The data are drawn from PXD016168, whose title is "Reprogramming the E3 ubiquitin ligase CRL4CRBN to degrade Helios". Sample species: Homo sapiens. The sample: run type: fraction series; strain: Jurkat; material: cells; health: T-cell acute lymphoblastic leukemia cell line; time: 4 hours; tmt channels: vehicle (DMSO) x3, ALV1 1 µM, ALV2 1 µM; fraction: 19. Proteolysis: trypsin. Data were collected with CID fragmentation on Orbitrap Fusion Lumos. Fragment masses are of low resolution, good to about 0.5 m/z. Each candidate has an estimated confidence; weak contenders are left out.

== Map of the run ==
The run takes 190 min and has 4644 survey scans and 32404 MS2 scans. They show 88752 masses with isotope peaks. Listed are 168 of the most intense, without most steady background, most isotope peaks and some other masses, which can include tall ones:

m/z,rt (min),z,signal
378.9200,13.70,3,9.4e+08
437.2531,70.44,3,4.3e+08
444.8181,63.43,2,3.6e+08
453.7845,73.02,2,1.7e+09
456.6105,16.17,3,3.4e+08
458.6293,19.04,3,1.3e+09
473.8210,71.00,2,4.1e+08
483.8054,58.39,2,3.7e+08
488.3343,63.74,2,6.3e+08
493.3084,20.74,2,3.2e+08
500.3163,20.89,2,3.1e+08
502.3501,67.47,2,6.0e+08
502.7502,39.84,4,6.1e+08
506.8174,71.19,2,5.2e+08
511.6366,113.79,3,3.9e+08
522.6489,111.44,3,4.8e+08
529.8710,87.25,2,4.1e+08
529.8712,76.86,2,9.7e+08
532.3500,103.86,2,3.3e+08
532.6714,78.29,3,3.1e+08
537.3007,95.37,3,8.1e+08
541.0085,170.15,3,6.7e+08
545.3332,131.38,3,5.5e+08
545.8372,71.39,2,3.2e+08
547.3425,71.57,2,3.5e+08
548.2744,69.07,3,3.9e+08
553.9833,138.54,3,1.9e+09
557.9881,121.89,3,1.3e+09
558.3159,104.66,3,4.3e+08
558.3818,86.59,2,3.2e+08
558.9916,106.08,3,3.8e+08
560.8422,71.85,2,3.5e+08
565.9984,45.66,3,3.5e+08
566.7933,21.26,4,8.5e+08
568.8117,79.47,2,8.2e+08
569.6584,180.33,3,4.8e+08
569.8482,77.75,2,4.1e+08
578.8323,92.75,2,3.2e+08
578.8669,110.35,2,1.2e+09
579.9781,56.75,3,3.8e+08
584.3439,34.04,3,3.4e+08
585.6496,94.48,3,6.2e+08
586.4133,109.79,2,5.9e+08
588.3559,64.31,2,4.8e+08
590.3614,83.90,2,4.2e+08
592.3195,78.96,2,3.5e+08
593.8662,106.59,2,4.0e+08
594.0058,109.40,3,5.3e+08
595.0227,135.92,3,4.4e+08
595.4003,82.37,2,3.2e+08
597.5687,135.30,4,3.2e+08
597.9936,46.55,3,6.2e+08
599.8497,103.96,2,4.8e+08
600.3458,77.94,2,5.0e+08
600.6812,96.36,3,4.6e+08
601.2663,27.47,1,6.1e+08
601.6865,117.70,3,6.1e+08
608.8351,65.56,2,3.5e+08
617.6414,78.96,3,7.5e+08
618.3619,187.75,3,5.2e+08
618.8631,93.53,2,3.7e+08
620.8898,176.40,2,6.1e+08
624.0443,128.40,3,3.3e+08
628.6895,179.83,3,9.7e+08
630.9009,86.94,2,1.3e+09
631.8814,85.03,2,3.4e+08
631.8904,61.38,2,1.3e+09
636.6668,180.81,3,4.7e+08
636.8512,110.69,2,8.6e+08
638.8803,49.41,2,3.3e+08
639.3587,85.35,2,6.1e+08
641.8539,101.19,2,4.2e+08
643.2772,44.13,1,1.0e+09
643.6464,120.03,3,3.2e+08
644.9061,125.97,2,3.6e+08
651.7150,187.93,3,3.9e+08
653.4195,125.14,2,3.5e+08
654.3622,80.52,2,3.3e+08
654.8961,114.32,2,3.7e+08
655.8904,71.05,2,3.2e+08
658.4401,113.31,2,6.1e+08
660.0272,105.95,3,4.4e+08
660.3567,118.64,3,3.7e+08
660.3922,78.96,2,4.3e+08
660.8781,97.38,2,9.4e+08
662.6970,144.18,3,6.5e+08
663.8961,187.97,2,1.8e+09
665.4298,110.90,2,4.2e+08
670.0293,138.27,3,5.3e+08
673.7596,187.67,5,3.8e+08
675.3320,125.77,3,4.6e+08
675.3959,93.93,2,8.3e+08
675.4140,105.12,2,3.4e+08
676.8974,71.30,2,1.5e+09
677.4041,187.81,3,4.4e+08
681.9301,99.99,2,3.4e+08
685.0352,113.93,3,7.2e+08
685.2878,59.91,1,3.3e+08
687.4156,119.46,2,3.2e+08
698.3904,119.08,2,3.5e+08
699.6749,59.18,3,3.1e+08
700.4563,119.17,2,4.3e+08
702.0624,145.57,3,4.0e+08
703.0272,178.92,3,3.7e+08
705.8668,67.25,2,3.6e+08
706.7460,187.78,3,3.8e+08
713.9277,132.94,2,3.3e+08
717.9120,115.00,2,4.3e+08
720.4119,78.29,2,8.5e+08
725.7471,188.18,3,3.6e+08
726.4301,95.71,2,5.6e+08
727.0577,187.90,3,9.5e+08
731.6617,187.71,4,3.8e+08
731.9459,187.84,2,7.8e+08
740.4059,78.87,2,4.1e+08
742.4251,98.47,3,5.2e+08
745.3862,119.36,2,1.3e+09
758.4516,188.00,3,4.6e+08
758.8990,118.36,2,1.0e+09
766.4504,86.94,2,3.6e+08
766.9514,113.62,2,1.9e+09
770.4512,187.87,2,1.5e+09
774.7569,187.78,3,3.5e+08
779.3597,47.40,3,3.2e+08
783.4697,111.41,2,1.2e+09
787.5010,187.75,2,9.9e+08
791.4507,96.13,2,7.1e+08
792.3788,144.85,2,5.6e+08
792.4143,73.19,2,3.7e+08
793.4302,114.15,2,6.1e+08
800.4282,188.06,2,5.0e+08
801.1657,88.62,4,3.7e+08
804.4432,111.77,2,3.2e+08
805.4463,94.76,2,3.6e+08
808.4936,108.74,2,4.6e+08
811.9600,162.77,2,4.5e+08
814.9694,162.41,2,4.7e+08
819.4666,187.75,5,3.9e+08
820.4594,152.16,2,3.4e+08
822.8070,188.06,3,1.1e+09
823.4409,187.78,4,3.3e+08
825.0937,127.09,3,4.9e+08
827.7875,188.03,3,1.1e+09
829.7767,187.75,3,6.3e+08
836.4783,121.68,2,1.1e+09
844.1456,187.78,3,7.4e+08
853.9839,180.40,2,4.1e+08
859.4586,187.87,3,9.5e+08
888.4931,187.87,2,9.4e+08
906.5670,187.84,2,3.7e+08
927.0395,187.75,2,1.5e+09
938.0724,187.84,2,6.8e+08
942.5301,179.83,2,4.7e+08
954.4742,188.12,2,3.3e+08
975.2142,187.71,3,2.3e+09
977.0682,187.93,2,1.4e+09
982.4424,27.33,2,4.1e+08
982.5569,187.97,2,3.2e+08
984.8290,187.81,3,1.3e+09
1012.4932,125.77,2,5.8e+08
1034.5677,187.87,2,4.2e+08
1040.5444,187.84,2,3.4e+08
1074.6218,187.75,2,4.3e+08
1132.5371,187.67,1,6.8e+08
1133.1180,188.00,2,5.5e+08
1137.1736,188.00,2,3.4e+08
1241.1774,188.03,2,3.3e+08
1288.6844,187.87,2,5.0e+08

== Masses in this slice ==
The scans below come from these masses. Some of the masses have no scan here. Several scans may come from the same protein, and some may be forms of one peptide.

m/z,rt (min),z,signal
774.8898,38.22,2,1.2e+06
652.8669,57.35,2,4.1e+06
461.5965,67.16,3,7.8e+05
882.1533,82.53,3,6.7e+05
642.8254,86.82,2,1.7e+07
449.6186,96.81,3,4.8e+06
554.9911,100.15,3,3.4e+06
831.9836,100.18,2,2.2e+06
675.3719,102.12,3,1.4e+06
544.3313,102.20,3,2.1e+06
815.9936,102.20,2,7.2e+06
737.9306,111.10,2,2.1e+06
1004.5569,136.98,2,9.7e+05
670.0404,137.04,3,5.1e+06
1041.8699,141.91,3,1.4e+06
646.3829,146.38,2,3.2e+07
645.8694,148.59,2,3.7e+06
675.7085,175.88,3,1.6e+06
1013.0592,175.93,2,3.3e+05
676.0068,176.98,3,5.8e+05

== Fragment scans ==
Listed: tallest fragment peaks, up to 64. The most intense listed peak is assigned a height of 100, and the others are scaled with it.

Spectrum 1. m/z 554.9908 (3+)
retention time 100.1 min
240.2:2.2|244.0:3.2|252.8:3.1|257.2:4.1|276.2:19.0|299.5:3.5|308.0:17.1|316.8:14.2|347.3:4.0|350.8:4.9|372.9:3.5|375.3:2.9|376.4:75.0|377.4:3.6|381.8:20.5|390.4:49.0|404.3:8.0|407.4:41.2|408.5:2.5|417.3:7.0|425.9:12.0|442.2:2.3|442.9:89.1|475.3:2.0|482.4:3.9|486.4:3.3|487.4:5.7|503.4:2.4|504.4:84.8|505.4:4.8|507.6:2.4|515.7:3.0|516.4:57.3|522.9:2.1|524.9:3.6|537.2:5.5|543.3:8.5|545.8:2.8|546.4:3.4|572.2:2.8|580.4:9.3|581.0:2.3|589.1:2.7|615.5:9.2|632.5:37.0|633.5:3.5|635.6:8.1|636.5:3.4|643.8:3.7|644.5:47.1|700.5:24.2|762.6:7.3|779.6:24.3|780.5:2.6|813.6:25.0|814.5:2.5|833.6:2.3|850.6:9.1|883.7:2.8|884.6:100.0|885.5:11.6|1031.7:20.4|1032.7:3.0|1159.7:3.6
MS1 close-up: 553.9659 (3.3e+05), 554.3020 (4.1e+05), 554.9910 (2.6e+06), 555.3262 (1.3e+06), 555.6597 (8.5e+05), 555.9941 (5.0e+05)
Peak labels:
ion	m/z
y1 +K[TMT6plex]	376.4
y2 +Q	504.4
y2++	252.8
y3 +Q	632.5
y3++	316.8
y4 +F	779.6
y4++	390.4
y5 +A	850.6
y5++	425.9
y6++ +L	482.4
y7++ +Q	546.4
b4	700.5
b5 +L	813.6
b5++	407.4
b6 +A	884.6
b6++	442.9
b7 +F	1031.7
b7++	516.4
b8 +Q	1159.7
b8++	580.4
b9++ +Q	644.5
y2-H2O	486.4
y2-NH3	487.4
y3-NH3	615.5
y4-NH3	762.6
y5-NH3	833.6
b9-H2O++	635.6
y1 iso1	377.4
y2 iso1	505.4
y3 iso1	633.5
y4 iso1	780.5
b5 iso1	814.5
b6 iso1	885.5
b7 iso1	1032.7
Possible sequences: {"[TMT6plex]-LDNQLAFQQK[TMT6plex]": "high, 99%"}
Source protein: Progesterone-induced-blocking factor 1 (PIBF1, Q8WXW3)

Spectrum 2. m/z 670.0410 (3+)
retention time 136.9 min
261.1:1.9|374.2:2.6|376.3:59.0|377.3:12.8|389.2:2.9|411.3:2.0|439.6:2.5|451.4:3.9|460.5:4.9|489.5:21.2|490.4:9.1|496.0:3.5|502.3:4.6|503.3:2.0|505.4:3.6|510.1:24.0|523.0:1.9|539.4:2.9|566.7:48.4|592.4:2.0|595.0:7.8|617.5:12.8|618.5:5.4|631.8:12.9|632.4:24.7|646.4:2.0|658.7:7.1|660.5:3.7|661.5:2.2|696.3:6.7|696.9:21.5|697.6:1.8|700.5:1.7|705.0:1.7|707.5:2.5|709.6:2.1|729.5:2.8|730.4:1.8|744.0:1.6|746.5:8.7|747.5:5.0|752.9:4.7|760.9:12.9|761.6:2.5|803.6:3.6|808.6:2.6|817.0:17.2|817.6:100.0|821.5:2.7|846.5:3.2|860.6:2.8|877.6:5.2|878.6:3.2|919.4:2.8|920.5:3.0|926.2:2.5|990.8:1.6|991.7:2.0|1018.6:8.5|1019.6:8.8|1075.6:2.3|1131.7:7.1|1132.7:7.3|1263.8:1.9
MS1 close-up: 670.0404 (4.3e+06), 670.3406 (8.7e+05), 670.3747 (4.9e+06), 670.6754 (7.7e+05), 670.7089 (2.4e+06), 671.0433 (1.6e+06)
Peak labels:
ion	m/z
y1 +K[TMT6plex]	376.3
y2 +I	489.5
y3 +Q	617.5
y4 +E	746.5
y5 +M	877.6
y6++ +L	496.0
b4	660.5
b7 +TSA	919.4
b8 +V	1018.6
b8++	510.1
b9 +L	1131.7
b9++	566.7
b10++ +M	631.8
b13++ +EQI	817.0
y4-NH3	729.5
y5-NH3	860.6
b7-H2O++	451.4
y1 iso1	377.3
y2 iso1	490.4
y3 iso1	618.5
y4 iso1	747.5
y5 iso1	878.6
Possible sequences: {"[TMT6plex]-ETEATSAVLMEQIK[TMT6plex]": "high, 99%"}
Source protein: RANBP2-like and GRIP domain-containing protein 1 (RGPD1, P0DJD0) (or a close relative)

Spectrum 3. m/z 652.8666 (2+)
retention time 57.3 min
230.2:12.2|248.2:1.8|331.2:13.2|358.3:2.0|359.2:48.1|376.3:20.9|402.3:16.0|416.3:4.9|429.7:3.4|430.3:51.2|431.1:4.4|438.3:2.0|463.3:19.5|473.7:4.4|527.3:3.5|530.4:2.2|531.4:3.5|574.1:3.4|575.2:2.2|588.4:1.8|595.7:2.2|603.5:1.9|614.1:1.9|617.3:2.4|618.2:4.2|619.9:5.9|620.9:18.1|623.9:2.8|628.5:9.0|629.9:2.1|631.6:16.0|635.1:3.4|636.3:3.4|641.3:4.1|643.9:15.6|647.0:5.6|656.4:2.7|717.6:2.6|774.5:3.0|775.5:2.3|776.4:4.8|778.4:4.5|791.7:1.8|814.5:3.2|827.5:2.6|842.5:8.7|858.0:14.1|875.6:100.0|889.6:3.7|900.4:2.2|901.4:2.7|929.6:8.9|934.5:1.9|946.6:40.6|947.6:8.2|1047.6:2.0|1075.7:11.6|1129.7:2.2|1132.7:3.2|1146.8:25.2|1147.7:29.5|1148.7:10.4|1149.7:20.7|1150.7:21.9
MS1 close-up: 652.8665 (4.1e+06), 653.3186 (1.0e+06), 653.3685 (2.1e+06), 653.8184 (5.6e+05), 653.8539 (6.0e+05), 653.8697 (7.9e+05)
Peak labels:
ion	m/z
y1 +K[TMT6plex]	376.3
y2 +S	463.3
y4 +EW	778.4
y5 +P	875.6
y5++	438.3
y6 +A	946.6
b1 +[TMT6plex]-E	359.2
b2 +A	430.3
b3 +P	527.3
b4 +E	656.4
b5 +W	842.5
y1-H2O	358.3
a1	331.2
a2	402.3
a5	814.5
b6 or y6-NH3	929.6
precursor-H2O++	643.9
b2 iso1	431.1
y6 iso1	947.6
Possible sequences: {"[TMT6plex]-EAPEWSK[TMT6plex]": "fairly high, 95%"}
Source protein: Progesterone-induced-blocking factor 1 (PIBF1, Q8WXW3)

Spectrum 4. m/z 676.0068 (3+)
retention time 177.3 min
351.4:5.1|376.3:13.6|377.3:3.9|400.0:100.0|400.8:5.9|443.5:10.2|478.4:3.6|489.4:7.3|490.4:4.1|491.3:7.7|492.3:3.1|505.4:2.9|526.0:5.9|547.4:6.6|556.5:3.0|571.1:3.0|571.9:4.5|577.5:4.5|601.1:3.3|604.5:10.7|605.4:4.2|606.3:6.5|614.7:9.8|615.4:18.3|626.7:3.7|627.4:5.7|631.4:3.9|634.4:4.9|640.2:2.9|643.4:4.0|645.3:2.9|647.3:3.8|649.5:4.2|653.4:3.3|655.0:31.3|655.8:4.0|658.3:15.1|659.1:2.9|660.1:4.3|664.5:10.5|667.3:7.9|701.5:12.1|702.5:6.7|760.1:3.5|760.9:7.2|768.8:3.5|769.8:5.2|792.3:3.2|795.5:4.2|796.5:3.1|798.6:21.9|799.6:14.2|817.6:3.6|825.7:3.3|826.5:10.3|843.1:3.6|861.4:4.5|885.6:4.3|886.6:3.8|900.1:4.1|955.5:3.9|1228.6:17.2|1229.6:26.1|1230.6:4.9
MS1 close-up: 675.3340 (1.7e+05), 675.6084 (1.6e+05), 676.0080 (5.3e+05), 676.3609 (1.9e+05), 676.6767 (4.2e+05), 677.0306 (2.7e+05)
Peak labels:
ion	m/z
y1 +K[TMT6plex]	376.3
y2 +D	491.3
y3 +L	604.5
y4 +P	701.5
y5 +P	798.6
y5++	400.0
y6 +S	885.6
y6++	443.5
b4	664.5
b5 +M	795.5
b6 +C[Carbamidomethyl]	955.5
b6++	478.4
b8 +WS	1228.6
b8++	614.7
a3	505.4
y1 iso1	377.3
y2 iso1	492.3
y3 iso1	605.4
y4 iso1	702.5
y5 iso1	799.6
Possible sequences: {"[TMT6plex]-VM[Oxidation]GMMC[Carbamidomethyl]WSPPLDK[TMT6plex]": "low, 55%", "[TMT6plex]-VMGM[Oxidation]MC[Carbamidomethyl]WSPPLDK[TMT6plex]": "low, 40%", "[TMT6plex]-VMGMM[Oxidation]C[Carbamidomethyl]WSPPLDK[TMT6plex]": "very low, 5%"}
The peaks do not settle the modification site.
Source protein: Glutaminase kidney isoform, mitochondrial (GLS, O94925)

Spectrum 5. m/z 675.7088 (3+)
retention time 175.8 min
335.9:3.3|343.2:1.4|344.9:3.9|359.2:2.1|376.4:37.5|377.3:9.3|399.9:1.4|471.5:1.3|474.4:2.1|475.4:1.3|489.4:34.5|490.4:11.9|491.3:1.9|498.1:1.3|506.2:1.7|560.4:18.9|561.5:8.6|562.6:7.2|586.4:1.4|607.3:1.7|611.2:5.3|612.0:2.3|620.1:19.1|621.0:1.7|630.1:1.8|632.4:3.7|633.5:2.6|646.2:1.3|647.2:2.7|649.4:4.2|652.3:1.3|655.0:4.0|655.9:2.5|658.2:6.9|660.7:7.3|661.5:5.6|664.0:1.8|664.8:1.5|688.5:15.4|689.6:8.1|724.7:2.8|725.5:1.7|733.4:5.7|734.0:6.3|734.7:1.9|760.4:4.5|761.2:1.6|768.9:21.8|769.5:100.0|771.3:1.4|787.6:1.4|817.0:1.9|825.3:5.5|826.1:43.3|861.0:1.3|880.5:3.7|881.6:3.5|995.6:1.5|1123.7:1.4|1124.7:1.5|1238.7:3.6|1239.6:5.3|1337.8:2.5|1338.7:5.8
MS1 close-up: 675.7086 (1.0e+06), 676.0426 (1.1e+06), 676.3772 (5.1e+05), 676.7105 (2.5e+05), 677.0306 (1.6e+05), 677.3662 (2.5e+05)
Peak labels:
ion	m/z
y1 +K[TMT6plex]	376.4
y2 +L	489.4
y3 +A	560.4
y4 +Q	688.5
y4++	344.9
y9++	647.2
b2 +[TMT6plex]-LM	474.4
b4 +SA	632.4
b6 +TF	880.5
b9 +NED	1238.7
b9++	620.1
b10 +V	1337.8
b12++ +QA	768.9
y1 iso1	377.3
y2 iso1	490.4
y4 iso1	689.6
Possible sequences: {"[TMT6plex]-LMSATFNEDVQALK[TMT6plex]": "high, 99%"}
Source protein: Probable ATP-dependent RNA helicase DDX56 (DDX56, Q9NY93)

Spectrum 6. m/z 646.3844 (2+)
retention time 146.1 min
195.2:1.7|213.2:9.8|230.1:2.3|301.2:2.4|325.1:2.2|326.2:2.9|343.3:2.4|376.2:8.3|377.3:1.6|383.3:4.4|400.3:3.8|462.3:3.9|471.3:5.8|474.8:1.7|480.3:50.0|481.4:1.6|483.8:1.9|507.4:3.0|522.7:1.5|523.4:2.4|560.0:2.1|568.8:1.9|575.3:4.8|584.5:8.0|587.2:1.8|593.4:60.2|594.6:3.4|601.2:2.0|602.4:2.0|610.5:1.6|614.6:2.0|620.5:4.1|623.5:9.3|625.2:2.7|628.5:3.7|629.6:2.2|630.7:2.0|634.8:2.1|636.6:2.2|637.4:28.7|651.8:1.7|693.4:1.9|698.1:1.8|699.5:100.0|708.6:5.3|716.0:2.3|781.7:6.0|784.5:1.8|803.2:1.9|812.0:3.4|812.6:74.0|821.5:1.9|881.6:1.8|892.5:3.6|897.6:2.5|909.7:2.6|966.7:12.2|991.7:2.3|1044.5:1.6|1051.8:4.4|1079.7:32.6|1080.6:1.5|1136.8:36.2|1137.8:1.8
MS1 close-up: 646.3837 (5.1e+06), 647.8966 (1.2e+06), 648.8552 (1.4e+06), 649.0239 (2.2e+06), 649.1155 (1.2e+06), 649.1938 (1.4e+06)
Peak labels:
ion	m/z
y2 +GH	213.2
y3 +L	326.2
y4 +G	383.3
y5 +P	480.3
y6 +L	593.4
y7 +D	708.6
y9 +AI	892.5
y10 +V	991.7
b1 +[TMT6plex]-A	301.2
b2 +V	400.3
b3 +A	471.3
b4 +I	584.5
b5 +D	699.5
b6 +L	812.6
b7 +P	909.7
b8 +G	966.7
b9 +L	1079.7
b10 +G	1136.8
a9	1051.8
precursor-H2O++	637.4
y5 iso1	481.4
y6 iso1	594.6
b9 iso1	1080.6
b10 iso1	1137.8
Possible sequences: {"[TMT6plex]-AVAIDLPGLGH": "high, 99%"}
Source protein: Putative protein-lysine deacylase ABHD14B (ABHD14B, Q96IU4)

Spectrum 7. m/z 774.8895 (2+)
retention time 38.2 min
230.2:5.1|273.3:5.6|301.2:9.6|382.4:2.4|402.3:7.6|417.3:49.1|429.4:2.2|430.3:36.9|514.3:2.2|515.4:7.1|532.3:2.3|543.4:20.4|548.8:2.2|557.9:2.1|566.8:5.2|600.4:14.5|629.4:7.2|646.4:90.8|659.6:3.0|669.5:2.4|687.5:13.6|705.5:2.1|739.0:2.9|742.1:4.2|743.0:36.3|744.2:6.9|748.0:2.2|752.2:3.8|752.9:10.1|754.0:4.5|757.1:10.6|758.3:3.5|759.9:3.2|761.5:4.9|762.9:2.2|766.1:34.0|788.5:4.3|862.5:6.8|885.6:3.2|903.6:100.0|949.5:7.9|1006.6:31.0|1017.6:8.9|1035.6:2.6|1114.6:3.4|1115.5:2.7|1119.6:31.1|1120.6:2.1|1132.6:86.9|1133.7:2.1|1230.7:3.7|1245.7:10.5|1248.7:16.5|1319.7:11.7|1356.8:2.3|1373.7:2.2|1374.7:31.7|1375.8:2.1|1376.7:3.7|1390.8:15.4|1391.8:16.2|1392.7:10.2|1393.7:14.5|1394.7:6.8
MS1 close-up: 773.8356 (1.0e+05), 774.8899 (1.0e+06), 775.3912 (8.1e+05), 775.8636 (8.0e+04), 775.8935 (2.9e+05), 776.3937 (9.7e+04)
Peak labels:
ion	m/z
y3 +LER	417.3
y4 +D	532.3
y5 +N	646.4
y6 +D	761.5
y7 +T	862.5
y8 +S	949.5
y9 +G	1006.6
y10 +L	1119.6
y11 +E	1248.7
b1 +[TMT6plex]-A	301.2
b2 +E	430.3
b3 +L	543.4
b4 +G	600.4
b5 +S	687.5
b6 +T	788.5
b7 +D	903.6
b8 +N	1017.6
b9 +D	1132.6
b10 +L	1245.7
b11 +E	1374.7
y4-H2O	514.3
y5-NH3	629.4
y11-H2O	1230.7
b5-H2O	669.5
b7-H2O	885.6
b9-H2O	1114.6
b11-H2O	1356.8
a1	273.3
a2	402.3
a5	659.6
precursor-H2O++	766.1
y10 iso1	1120.6
b9 iso1	1133.7
b11 iso1	1375.8
Possible sequences: {"[TMT6plex]-AELGSTDNDLER": "high, 99%"}
Source protein: Protein tyrosine phosphatase receptor type C-associated protein (PTPRCAP, Q14761)

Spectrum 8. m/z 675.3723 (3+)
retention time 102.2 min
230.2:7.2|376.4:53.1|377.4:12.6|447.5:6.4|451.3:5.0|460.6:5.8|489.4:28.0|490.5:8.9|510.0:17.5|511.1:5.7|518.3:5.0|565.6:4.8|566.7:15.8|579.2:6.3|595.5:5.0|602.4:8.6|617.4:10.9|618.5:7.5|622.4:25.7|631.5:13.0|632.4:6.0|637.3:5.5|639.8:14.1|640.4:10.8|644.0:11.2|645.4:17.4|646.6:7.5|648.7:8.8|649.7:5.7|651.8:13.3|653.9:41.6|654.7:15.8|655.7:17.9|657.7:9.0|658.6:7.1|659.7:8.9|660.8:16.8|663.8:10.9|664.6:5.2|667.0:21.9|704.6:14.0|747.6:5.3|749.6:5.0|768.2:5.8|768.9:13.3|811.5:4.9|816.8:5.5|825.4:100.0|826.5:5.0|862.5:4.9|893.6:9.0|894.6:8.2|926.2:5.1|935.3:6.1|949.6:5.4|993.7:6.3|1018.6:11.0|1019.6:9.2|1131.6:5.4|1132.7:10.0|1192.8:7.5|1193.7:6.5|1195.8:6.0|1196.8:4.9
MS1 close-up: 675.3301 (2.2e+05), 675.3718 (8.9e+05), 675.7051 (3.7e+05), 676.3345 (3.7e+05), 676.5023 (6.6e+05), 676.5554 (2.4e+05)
Against scan 2, the neutral mass is about 15.99 Da heavier. The peaks in common include that scan's b8, b8++, b9, b9++, y1, y2 and y3. Moved by the same mass, divided by the ion's charge: that scan's b10++ to 639.8, b13++ to 825.4, y5 to 893.6.
Peak labels:
ion	m/z
y1 +K[TMT6plex]	376.4
y2 +I	489.4
y3 +Q	617.4
y5 +M[Oxidation]E	893.6
y5++	447.5
b8	1018.6
b8++	510.0
b9 +L	1131.6
b9++	566.7
b10++ +M[Oxidation]	639.8
b11++ +E	704.6
b12++ +Q	768.9
b13++ +I	825.4
b7-H2O++	451.3
y1 iso1	377.4
y2 iso1	490.5
Possible sequences: {"[TMT6plex]-ETEATSAVLM[Oxidation]EQIK[TMT6plex]": "high, 99%"}
Source protein: RANBP2-like and GRIP domain-containing protein 1 (RGPD1, P0DJD0) (or a close relative)

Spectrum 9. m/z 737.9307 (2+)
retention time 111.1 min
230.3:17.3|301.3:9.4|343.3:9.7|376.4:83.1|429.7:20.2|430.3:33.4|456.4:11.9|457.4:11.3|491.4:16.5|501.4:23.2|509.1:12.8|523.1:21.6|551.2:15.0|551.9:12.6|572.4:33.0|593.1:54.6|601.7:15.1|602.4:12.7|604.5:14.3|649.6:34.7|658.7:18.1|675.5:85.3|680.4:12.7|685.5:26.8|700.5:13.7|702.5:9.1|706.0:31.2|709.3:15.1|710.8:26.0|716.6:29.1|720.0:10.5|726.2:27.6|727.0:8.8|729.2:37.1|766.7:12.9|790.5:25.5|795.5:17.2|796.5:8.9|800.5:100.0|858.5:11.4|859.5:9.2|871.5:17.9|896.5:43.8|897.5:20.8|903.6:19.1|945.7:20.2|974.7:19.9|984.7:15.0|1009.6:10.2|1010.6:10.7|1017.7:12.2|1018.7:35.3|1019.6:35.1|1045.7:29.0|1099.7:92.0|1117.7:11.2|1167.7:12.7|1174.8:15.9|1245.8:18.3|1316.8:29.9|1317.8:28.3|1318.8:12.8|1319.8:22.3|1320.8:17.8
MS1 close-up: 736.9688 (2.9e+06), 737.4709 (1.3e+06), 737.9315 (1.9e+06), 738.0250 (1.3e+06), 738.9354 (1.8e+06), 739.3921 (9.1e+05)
Peak labels:
ion	m/z
y1 +K[TMT6plex]	376.4
y2 +D	491.4
y3 +L	604.5
y4 +A	675.5
y5 +D	790.5
y6 +L	903.6
y7 +A	974.7
y8 +A	1045.7
y9 +E	1174.8
b1 +[TMT6plex]-A	301.3
b2 +E	430.3
b3 +A	501.4
b4 +A	572.4
b5 +L	685.5
b6 +D	800.5
b7 +A	871.5
b8 +L	984.7
b9 +D	1099.7
precursor-H2O++	729.2
Possible sequences: {"[TMT6plex]-AEAALDALDK[TMT6plex]": "high, 99%"}
Source protein: THAP domain-containing protein 7 (THAP7, Q9BT49)

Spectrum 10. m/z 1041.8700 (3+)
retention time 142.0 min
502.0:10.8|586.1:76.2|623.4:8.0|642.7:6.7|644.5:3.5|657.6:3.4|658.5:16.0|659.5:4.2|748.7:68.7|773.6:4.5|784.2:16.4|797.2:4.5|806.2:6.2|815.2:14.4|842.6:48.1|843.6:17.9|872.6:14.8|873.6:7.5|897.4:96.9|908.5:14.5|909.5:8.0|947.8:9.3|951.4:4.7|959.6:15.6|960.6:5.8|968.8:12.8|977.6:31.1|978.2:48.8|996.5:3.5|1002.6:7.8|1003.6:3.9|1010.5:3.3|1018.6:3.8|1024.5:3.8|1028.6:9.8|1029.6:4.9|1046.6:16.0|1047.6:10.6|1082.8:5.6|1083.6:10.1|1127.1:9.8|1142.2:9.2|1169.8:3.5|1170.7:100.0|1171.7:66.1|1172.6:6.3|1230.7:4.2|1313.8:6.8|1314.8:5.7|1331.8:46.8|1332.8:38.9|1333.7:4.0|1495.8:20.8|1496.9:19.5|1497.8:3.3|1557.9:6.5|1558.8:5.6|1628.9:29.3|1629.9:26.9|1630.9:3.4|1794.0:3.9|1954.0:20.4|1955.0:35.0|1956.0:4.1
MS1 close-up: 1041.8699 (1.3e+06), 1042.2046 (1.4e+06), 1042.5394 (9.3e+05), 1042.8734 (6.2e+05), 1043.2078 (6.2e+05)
Peak labels:
ion	m/z
y4	658.5
y6 +PS	842.6
y7 +C[Carbamidomethyl]	1002.6
y7++	502.0
y9 +PA	1170.7
y9++	586.1
y12 +PDI	1495.8
y12++	748.7
y13++ +A	784.2
y15++ +PE	897.4
y16++ +T	947.8
b4	644.5
b5 +E	773.6
b6 +V	872.6
b7 +S	959.6
b8 +S	1046.6
b10 +PS	1230.7
b11 +T	1331.8
b13 +PE	1557.9
b14 +A	1628.9
b14++	815.2
b17 +PDI	1954.0
b17++	977.6
b8-H2O	1028.6
b11-H2O	1313.8
b14-H2O++	806.2
b17-H2O++	968.8
y4 iso1	659.5
y6 iso1	843.6
b6 iso1	873.6
b7 iso1	960.6
y7 iso1	1003.6
b8-H2O iso1	1029.6
b8 iso1	1047.6
y9 iso1	1171.7
b11-H2O iso1	1314.8
b11 iso1	1332.8
y12 iso1	1496.9
b13 iso1	1558.8
b14 iso1	1629.9
Possible sequences: {"[TMT6plex]-LSVDEVSSPSTPEAPDIPAC[Carbamidomethyl]PSPGQK[TMT6plex]": "high, 99%"}
Source protein: DNA replication factor Cdt1 (CDT1, Q9H211)

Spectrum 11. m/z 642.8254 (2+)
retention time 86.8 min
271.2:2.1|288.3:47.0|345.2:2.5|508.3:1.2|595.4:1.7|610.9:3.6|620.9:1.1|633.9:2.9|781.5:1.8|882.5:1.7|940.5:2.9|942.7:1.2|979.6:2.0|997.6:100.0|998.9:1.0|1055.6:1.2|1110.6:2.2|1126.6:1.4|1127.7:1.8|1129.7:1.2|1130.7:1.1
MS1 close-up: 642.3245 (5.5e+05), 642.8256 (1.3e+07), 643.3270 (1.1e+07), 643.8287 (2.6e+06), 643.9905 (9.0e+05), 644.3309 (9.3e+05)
Peak labels:
ion	m/z
y2 +IR	288.3
y7	940.5
b1 +[TMT6plex]-D	345.2
b2 +Y	508.3
b3 +S	595.4
b4 +W	781.5
b5 +T	882.5
b6 +D	997.6
b7 +I	1110.6
y2-NH3	271.2
b6-H2O	979.6
precursor-H2O++	633.9
Possible sequences: {"[TMT6plex]-DYSWTDIR": "high, 99%"}
Source protein: Kelch-like protein 7 (KLHL7, Q8IXQ5)

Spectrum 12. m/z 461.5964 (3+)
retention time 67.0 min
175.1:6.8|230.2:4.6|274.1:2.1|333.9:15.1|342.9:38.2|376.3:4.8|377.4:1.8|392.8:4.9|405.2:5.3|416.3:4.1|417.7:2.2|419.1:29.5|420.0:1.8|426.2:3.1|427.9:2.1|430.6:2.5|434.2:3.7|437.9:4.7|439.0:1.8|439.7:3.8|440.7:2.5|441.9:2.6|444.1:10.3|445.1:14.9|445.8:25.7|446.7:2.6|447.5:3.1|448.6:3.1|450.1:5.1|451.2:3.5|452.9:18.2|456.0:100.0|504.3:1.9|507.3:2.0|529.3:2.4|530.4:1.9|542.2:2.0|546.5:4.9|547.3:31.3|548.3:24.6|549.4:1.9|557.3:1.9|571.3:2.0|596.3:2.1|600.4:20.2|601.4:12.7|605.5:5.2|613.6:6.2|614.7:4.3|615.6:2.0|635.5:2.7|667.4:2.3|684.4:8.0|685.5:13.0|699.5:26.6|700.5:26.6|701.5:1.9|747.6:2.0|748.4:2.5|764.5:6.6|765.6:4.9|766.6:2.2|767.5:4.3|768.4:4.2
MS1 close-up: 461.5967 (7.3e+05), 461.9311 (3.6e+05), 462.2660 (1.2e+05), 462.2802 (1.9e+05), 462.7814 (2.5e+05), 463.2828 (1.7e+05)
Peak labels:
ion	m/z
y1 +R	175.1
y4 +SWV	547.3
y5 +H	684.4
y5++	342.9
y7++ +AV	427.9
b4	600.4
b5 +V	699.5
y5-H2O++	333.9
b6++ or y7-H2O++	419.1
Possible sequences: {"[TMT6plex]-ELGAVHSWVR": "high, 99%"}
Source protein: Period circadian protein homolog 1 (PER1, O15534)

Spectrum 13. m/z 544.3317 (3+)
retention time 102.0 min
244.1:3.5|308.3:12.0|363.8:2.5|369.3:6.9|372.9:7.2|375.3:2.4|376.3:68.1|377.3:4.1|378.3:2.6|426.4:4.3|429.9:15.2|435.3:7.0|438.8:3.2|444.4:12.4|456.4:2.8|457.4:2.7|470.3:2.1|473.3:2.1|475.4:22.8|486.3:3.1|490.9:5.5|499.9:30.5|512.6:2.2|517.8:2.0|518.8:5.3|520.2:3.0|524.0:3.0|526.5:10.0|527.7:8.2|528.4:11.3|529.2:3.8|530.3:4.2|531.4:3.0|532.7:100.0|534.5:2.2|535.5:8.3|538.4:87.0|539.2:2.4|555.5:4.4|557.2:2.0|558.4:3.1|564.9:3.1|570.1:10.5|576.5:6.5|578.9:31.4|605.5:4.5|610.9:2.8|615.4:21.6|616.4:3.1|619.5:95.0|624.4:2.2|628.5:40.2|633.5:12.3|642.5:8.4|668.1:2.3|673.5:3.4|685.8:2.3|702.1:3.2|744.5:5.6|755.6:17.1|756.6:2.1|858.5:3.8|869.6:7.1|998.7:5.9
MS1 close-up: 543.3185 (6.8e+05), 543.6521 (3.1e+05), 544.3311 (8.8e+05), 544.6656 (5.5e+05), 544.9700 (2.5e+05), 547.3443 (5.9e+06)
Peak labels:
ion	m/z
y1 +K[TMT6plex]	376.3
y2 +V	475.4
y3 +T	576.5
y4 +G	633.5
b2 +[TMT6plex]-TI	444.4
b4 +PT	642.5
b5 +L	755.6
b6 +N	869.6
b6++	435.3
b7 +E	998.7
b7++	499.9
b8++ +G	528.4
b9++ +T	578.9
b10++ +V	628.5
y4-H2O	615.4
y5-H2O	744.5
y6-H2O++	429.9
b4-H2O	624.4
b9-H2O++	570.1
b10-H2O++	619.5
precursor-H2O+++	538.4
y1 iso1	377.3
y4-H2O iso1	616.4
b5 iso1	756.6
Possible sequences: {"[TMT6plex]-TIPTLNEGTVK[TMT6plex]": "high, 99%"}
Source protein: E3 ISG15--protein ligase HERC5 (HERC5, Q9UII4)

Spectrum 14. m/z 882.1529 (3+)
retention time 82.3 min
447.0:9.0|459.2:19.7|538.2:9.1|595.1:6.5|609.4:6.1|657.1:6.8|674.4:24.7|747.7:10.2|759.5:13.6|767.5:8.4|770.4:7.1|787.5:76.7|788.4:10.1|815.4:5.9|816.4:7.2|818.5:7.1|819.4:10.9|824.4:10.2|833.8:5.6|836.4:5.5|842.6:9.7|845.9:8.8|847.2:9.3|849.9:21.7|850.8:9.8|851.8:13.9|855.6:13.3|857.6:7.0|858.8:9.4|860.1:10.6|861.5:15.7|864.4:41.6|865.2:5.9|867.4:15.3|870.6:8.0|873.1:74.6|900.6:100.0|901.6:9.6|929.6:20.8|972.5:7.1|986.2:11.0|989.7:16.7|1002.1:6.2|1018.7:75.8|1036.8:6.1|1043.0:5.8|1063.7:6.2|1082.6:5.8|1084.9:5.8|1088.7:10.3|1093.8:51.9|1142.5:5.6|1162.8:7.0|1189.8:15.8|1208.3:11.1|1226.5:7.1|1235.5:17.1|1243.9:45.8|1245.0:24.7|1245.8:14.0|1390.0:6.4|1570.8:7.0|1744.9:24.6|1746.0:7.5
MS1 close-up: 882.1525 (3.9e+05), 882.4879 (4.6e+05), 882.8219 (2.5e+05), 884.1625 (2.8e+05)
Peak labels:
ion	m/z
y4	747.7
y6 +NQ	989.7
y7 +V	1088.7
y8 +T	1189.8
y10 +SI	1390.0
y12++ +GS	767.5
y13++ +N	824.4
y14 +P	1744.9
y14++	873.1
y15++ +I	929.6
y16++ +L	986.2
y18++ +TN	1093.8
b2 +[TMT6plex]-ND	459.2
b4 +TN	674.4
b5 +L	787.5
b6 +I	900.6
y5-H2O	857.6
y13-H2O++	815.4
b14-H2O++	819.4
a5	759.5
b5 iso1	788.4
b6 iso1	901.6
y14 iso1	1746.0
Possible sequences: {"[TMT6plex]-NDTNLIPNGSSITVNQTNK[TMT6plex]R": "high, 99%"}
Source protein: E3 ISG15--protein ligase HERC5 (HERC5, Q9UII4)

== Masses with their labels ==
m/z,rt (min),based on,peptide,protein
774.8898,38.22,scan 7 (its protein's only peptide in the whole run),[TMT6plex]-AELGSTDNDLER,PTPRCAP (rests on one peptide)
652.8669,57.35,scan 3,[TMT6plex]-EAPEWSK[TMT6plex],PIBF1
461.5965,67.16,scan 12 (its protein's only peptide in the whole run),[TMT6plex]-ELGAVHSWVR,PER1 (rests on one peptide)
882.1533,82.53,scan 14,[TMT6plex]-NDTNLIPNGSSITVNQTNK[TMT6plex]R,HERC5
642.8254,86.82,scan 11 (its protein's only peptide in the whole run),[TMT6plex]-DYSWTDIR,KLHL7 (rests on one peptide)
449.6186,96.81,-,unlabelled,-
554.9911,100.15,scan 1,[TMT6plex]-LDNQLAFQQK[TMT6plex],PIBF1
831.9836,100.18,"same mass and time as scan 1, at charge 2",[TMT6plex]-LDNQLAFQQK[TMT6plex],PIBF1
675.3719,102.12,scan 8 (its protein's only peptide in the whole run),[TMT6plex]-ETEATSAVLM[Oxidation]EQIK[TMT6plex],RGPD1 (or a close relative) (rests on one peptide)
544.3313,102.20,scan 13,[TMT6plex]-TIPTLNEGTVK[TMT6plex],HERC5
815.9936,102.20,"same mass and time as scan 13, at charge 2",[TMT6plex]-TIPTLNEGTVK[TMT6plex],HERC5
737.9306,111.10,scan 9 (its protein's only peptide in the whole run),[TMT6plex]-AEAALDALDK[TMT6plex],THAP7 (rests on one peptide)
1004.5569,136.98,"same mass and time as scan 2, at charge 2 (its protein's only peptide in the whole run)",[TMT6plex]-ETEATSAVLMEQIK[TMT6plex],RGPD1 (or a close relative) (rests on one peptide)
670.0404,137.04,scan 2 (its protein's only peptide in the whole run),[TMT6plex]-ETEATSAVLMEQIK[TMT6plex],RGPD1 (or a close relative) (rests on one peptide)
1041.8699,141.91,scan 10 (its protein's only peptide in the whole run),[TMT6plex]-LSVDEVSSPSTPEAPDIPAC[Carbamidomethyl]PSPGQK[TMT6plex],CDT1 (rests on one peptide)
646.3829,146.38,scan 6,[TMT6plex]-AVAIDLPGLGH,ABHD14B
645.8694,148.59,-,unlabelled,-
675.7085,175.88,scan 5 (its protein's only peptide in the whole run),[TMT6plex]-LMSATFNEDVQALK[TMT6plex],DDX56 (rests on one peptide)
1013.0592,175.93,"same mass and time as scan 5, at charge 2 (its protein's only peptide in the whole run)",[TMT6plex]-LMSATFNEDVQALK[TMT6plex],DDX56 (rests on one peptide)
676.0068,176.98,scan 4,[TMT6plex]-VM[Oxidation]GMMC[Carbamidomethyl]WSPPLDK[TMT6plex] (site uncertain),GLS

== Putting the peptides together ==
- Scans 1 and 3: 2 peptides of Progesterone-induced-blocking factor 1 (PIBF1, Q8WXW3). These scans cover residues 106-115 and 745-751 of its 757 residues.
- Scans 13 and 14: 2 peptides of E3 ISG15--protein ligase HERC5 (HERC5, Q9UII4). These scans cover residues 387-397 and 843-862 of its 1024 residues.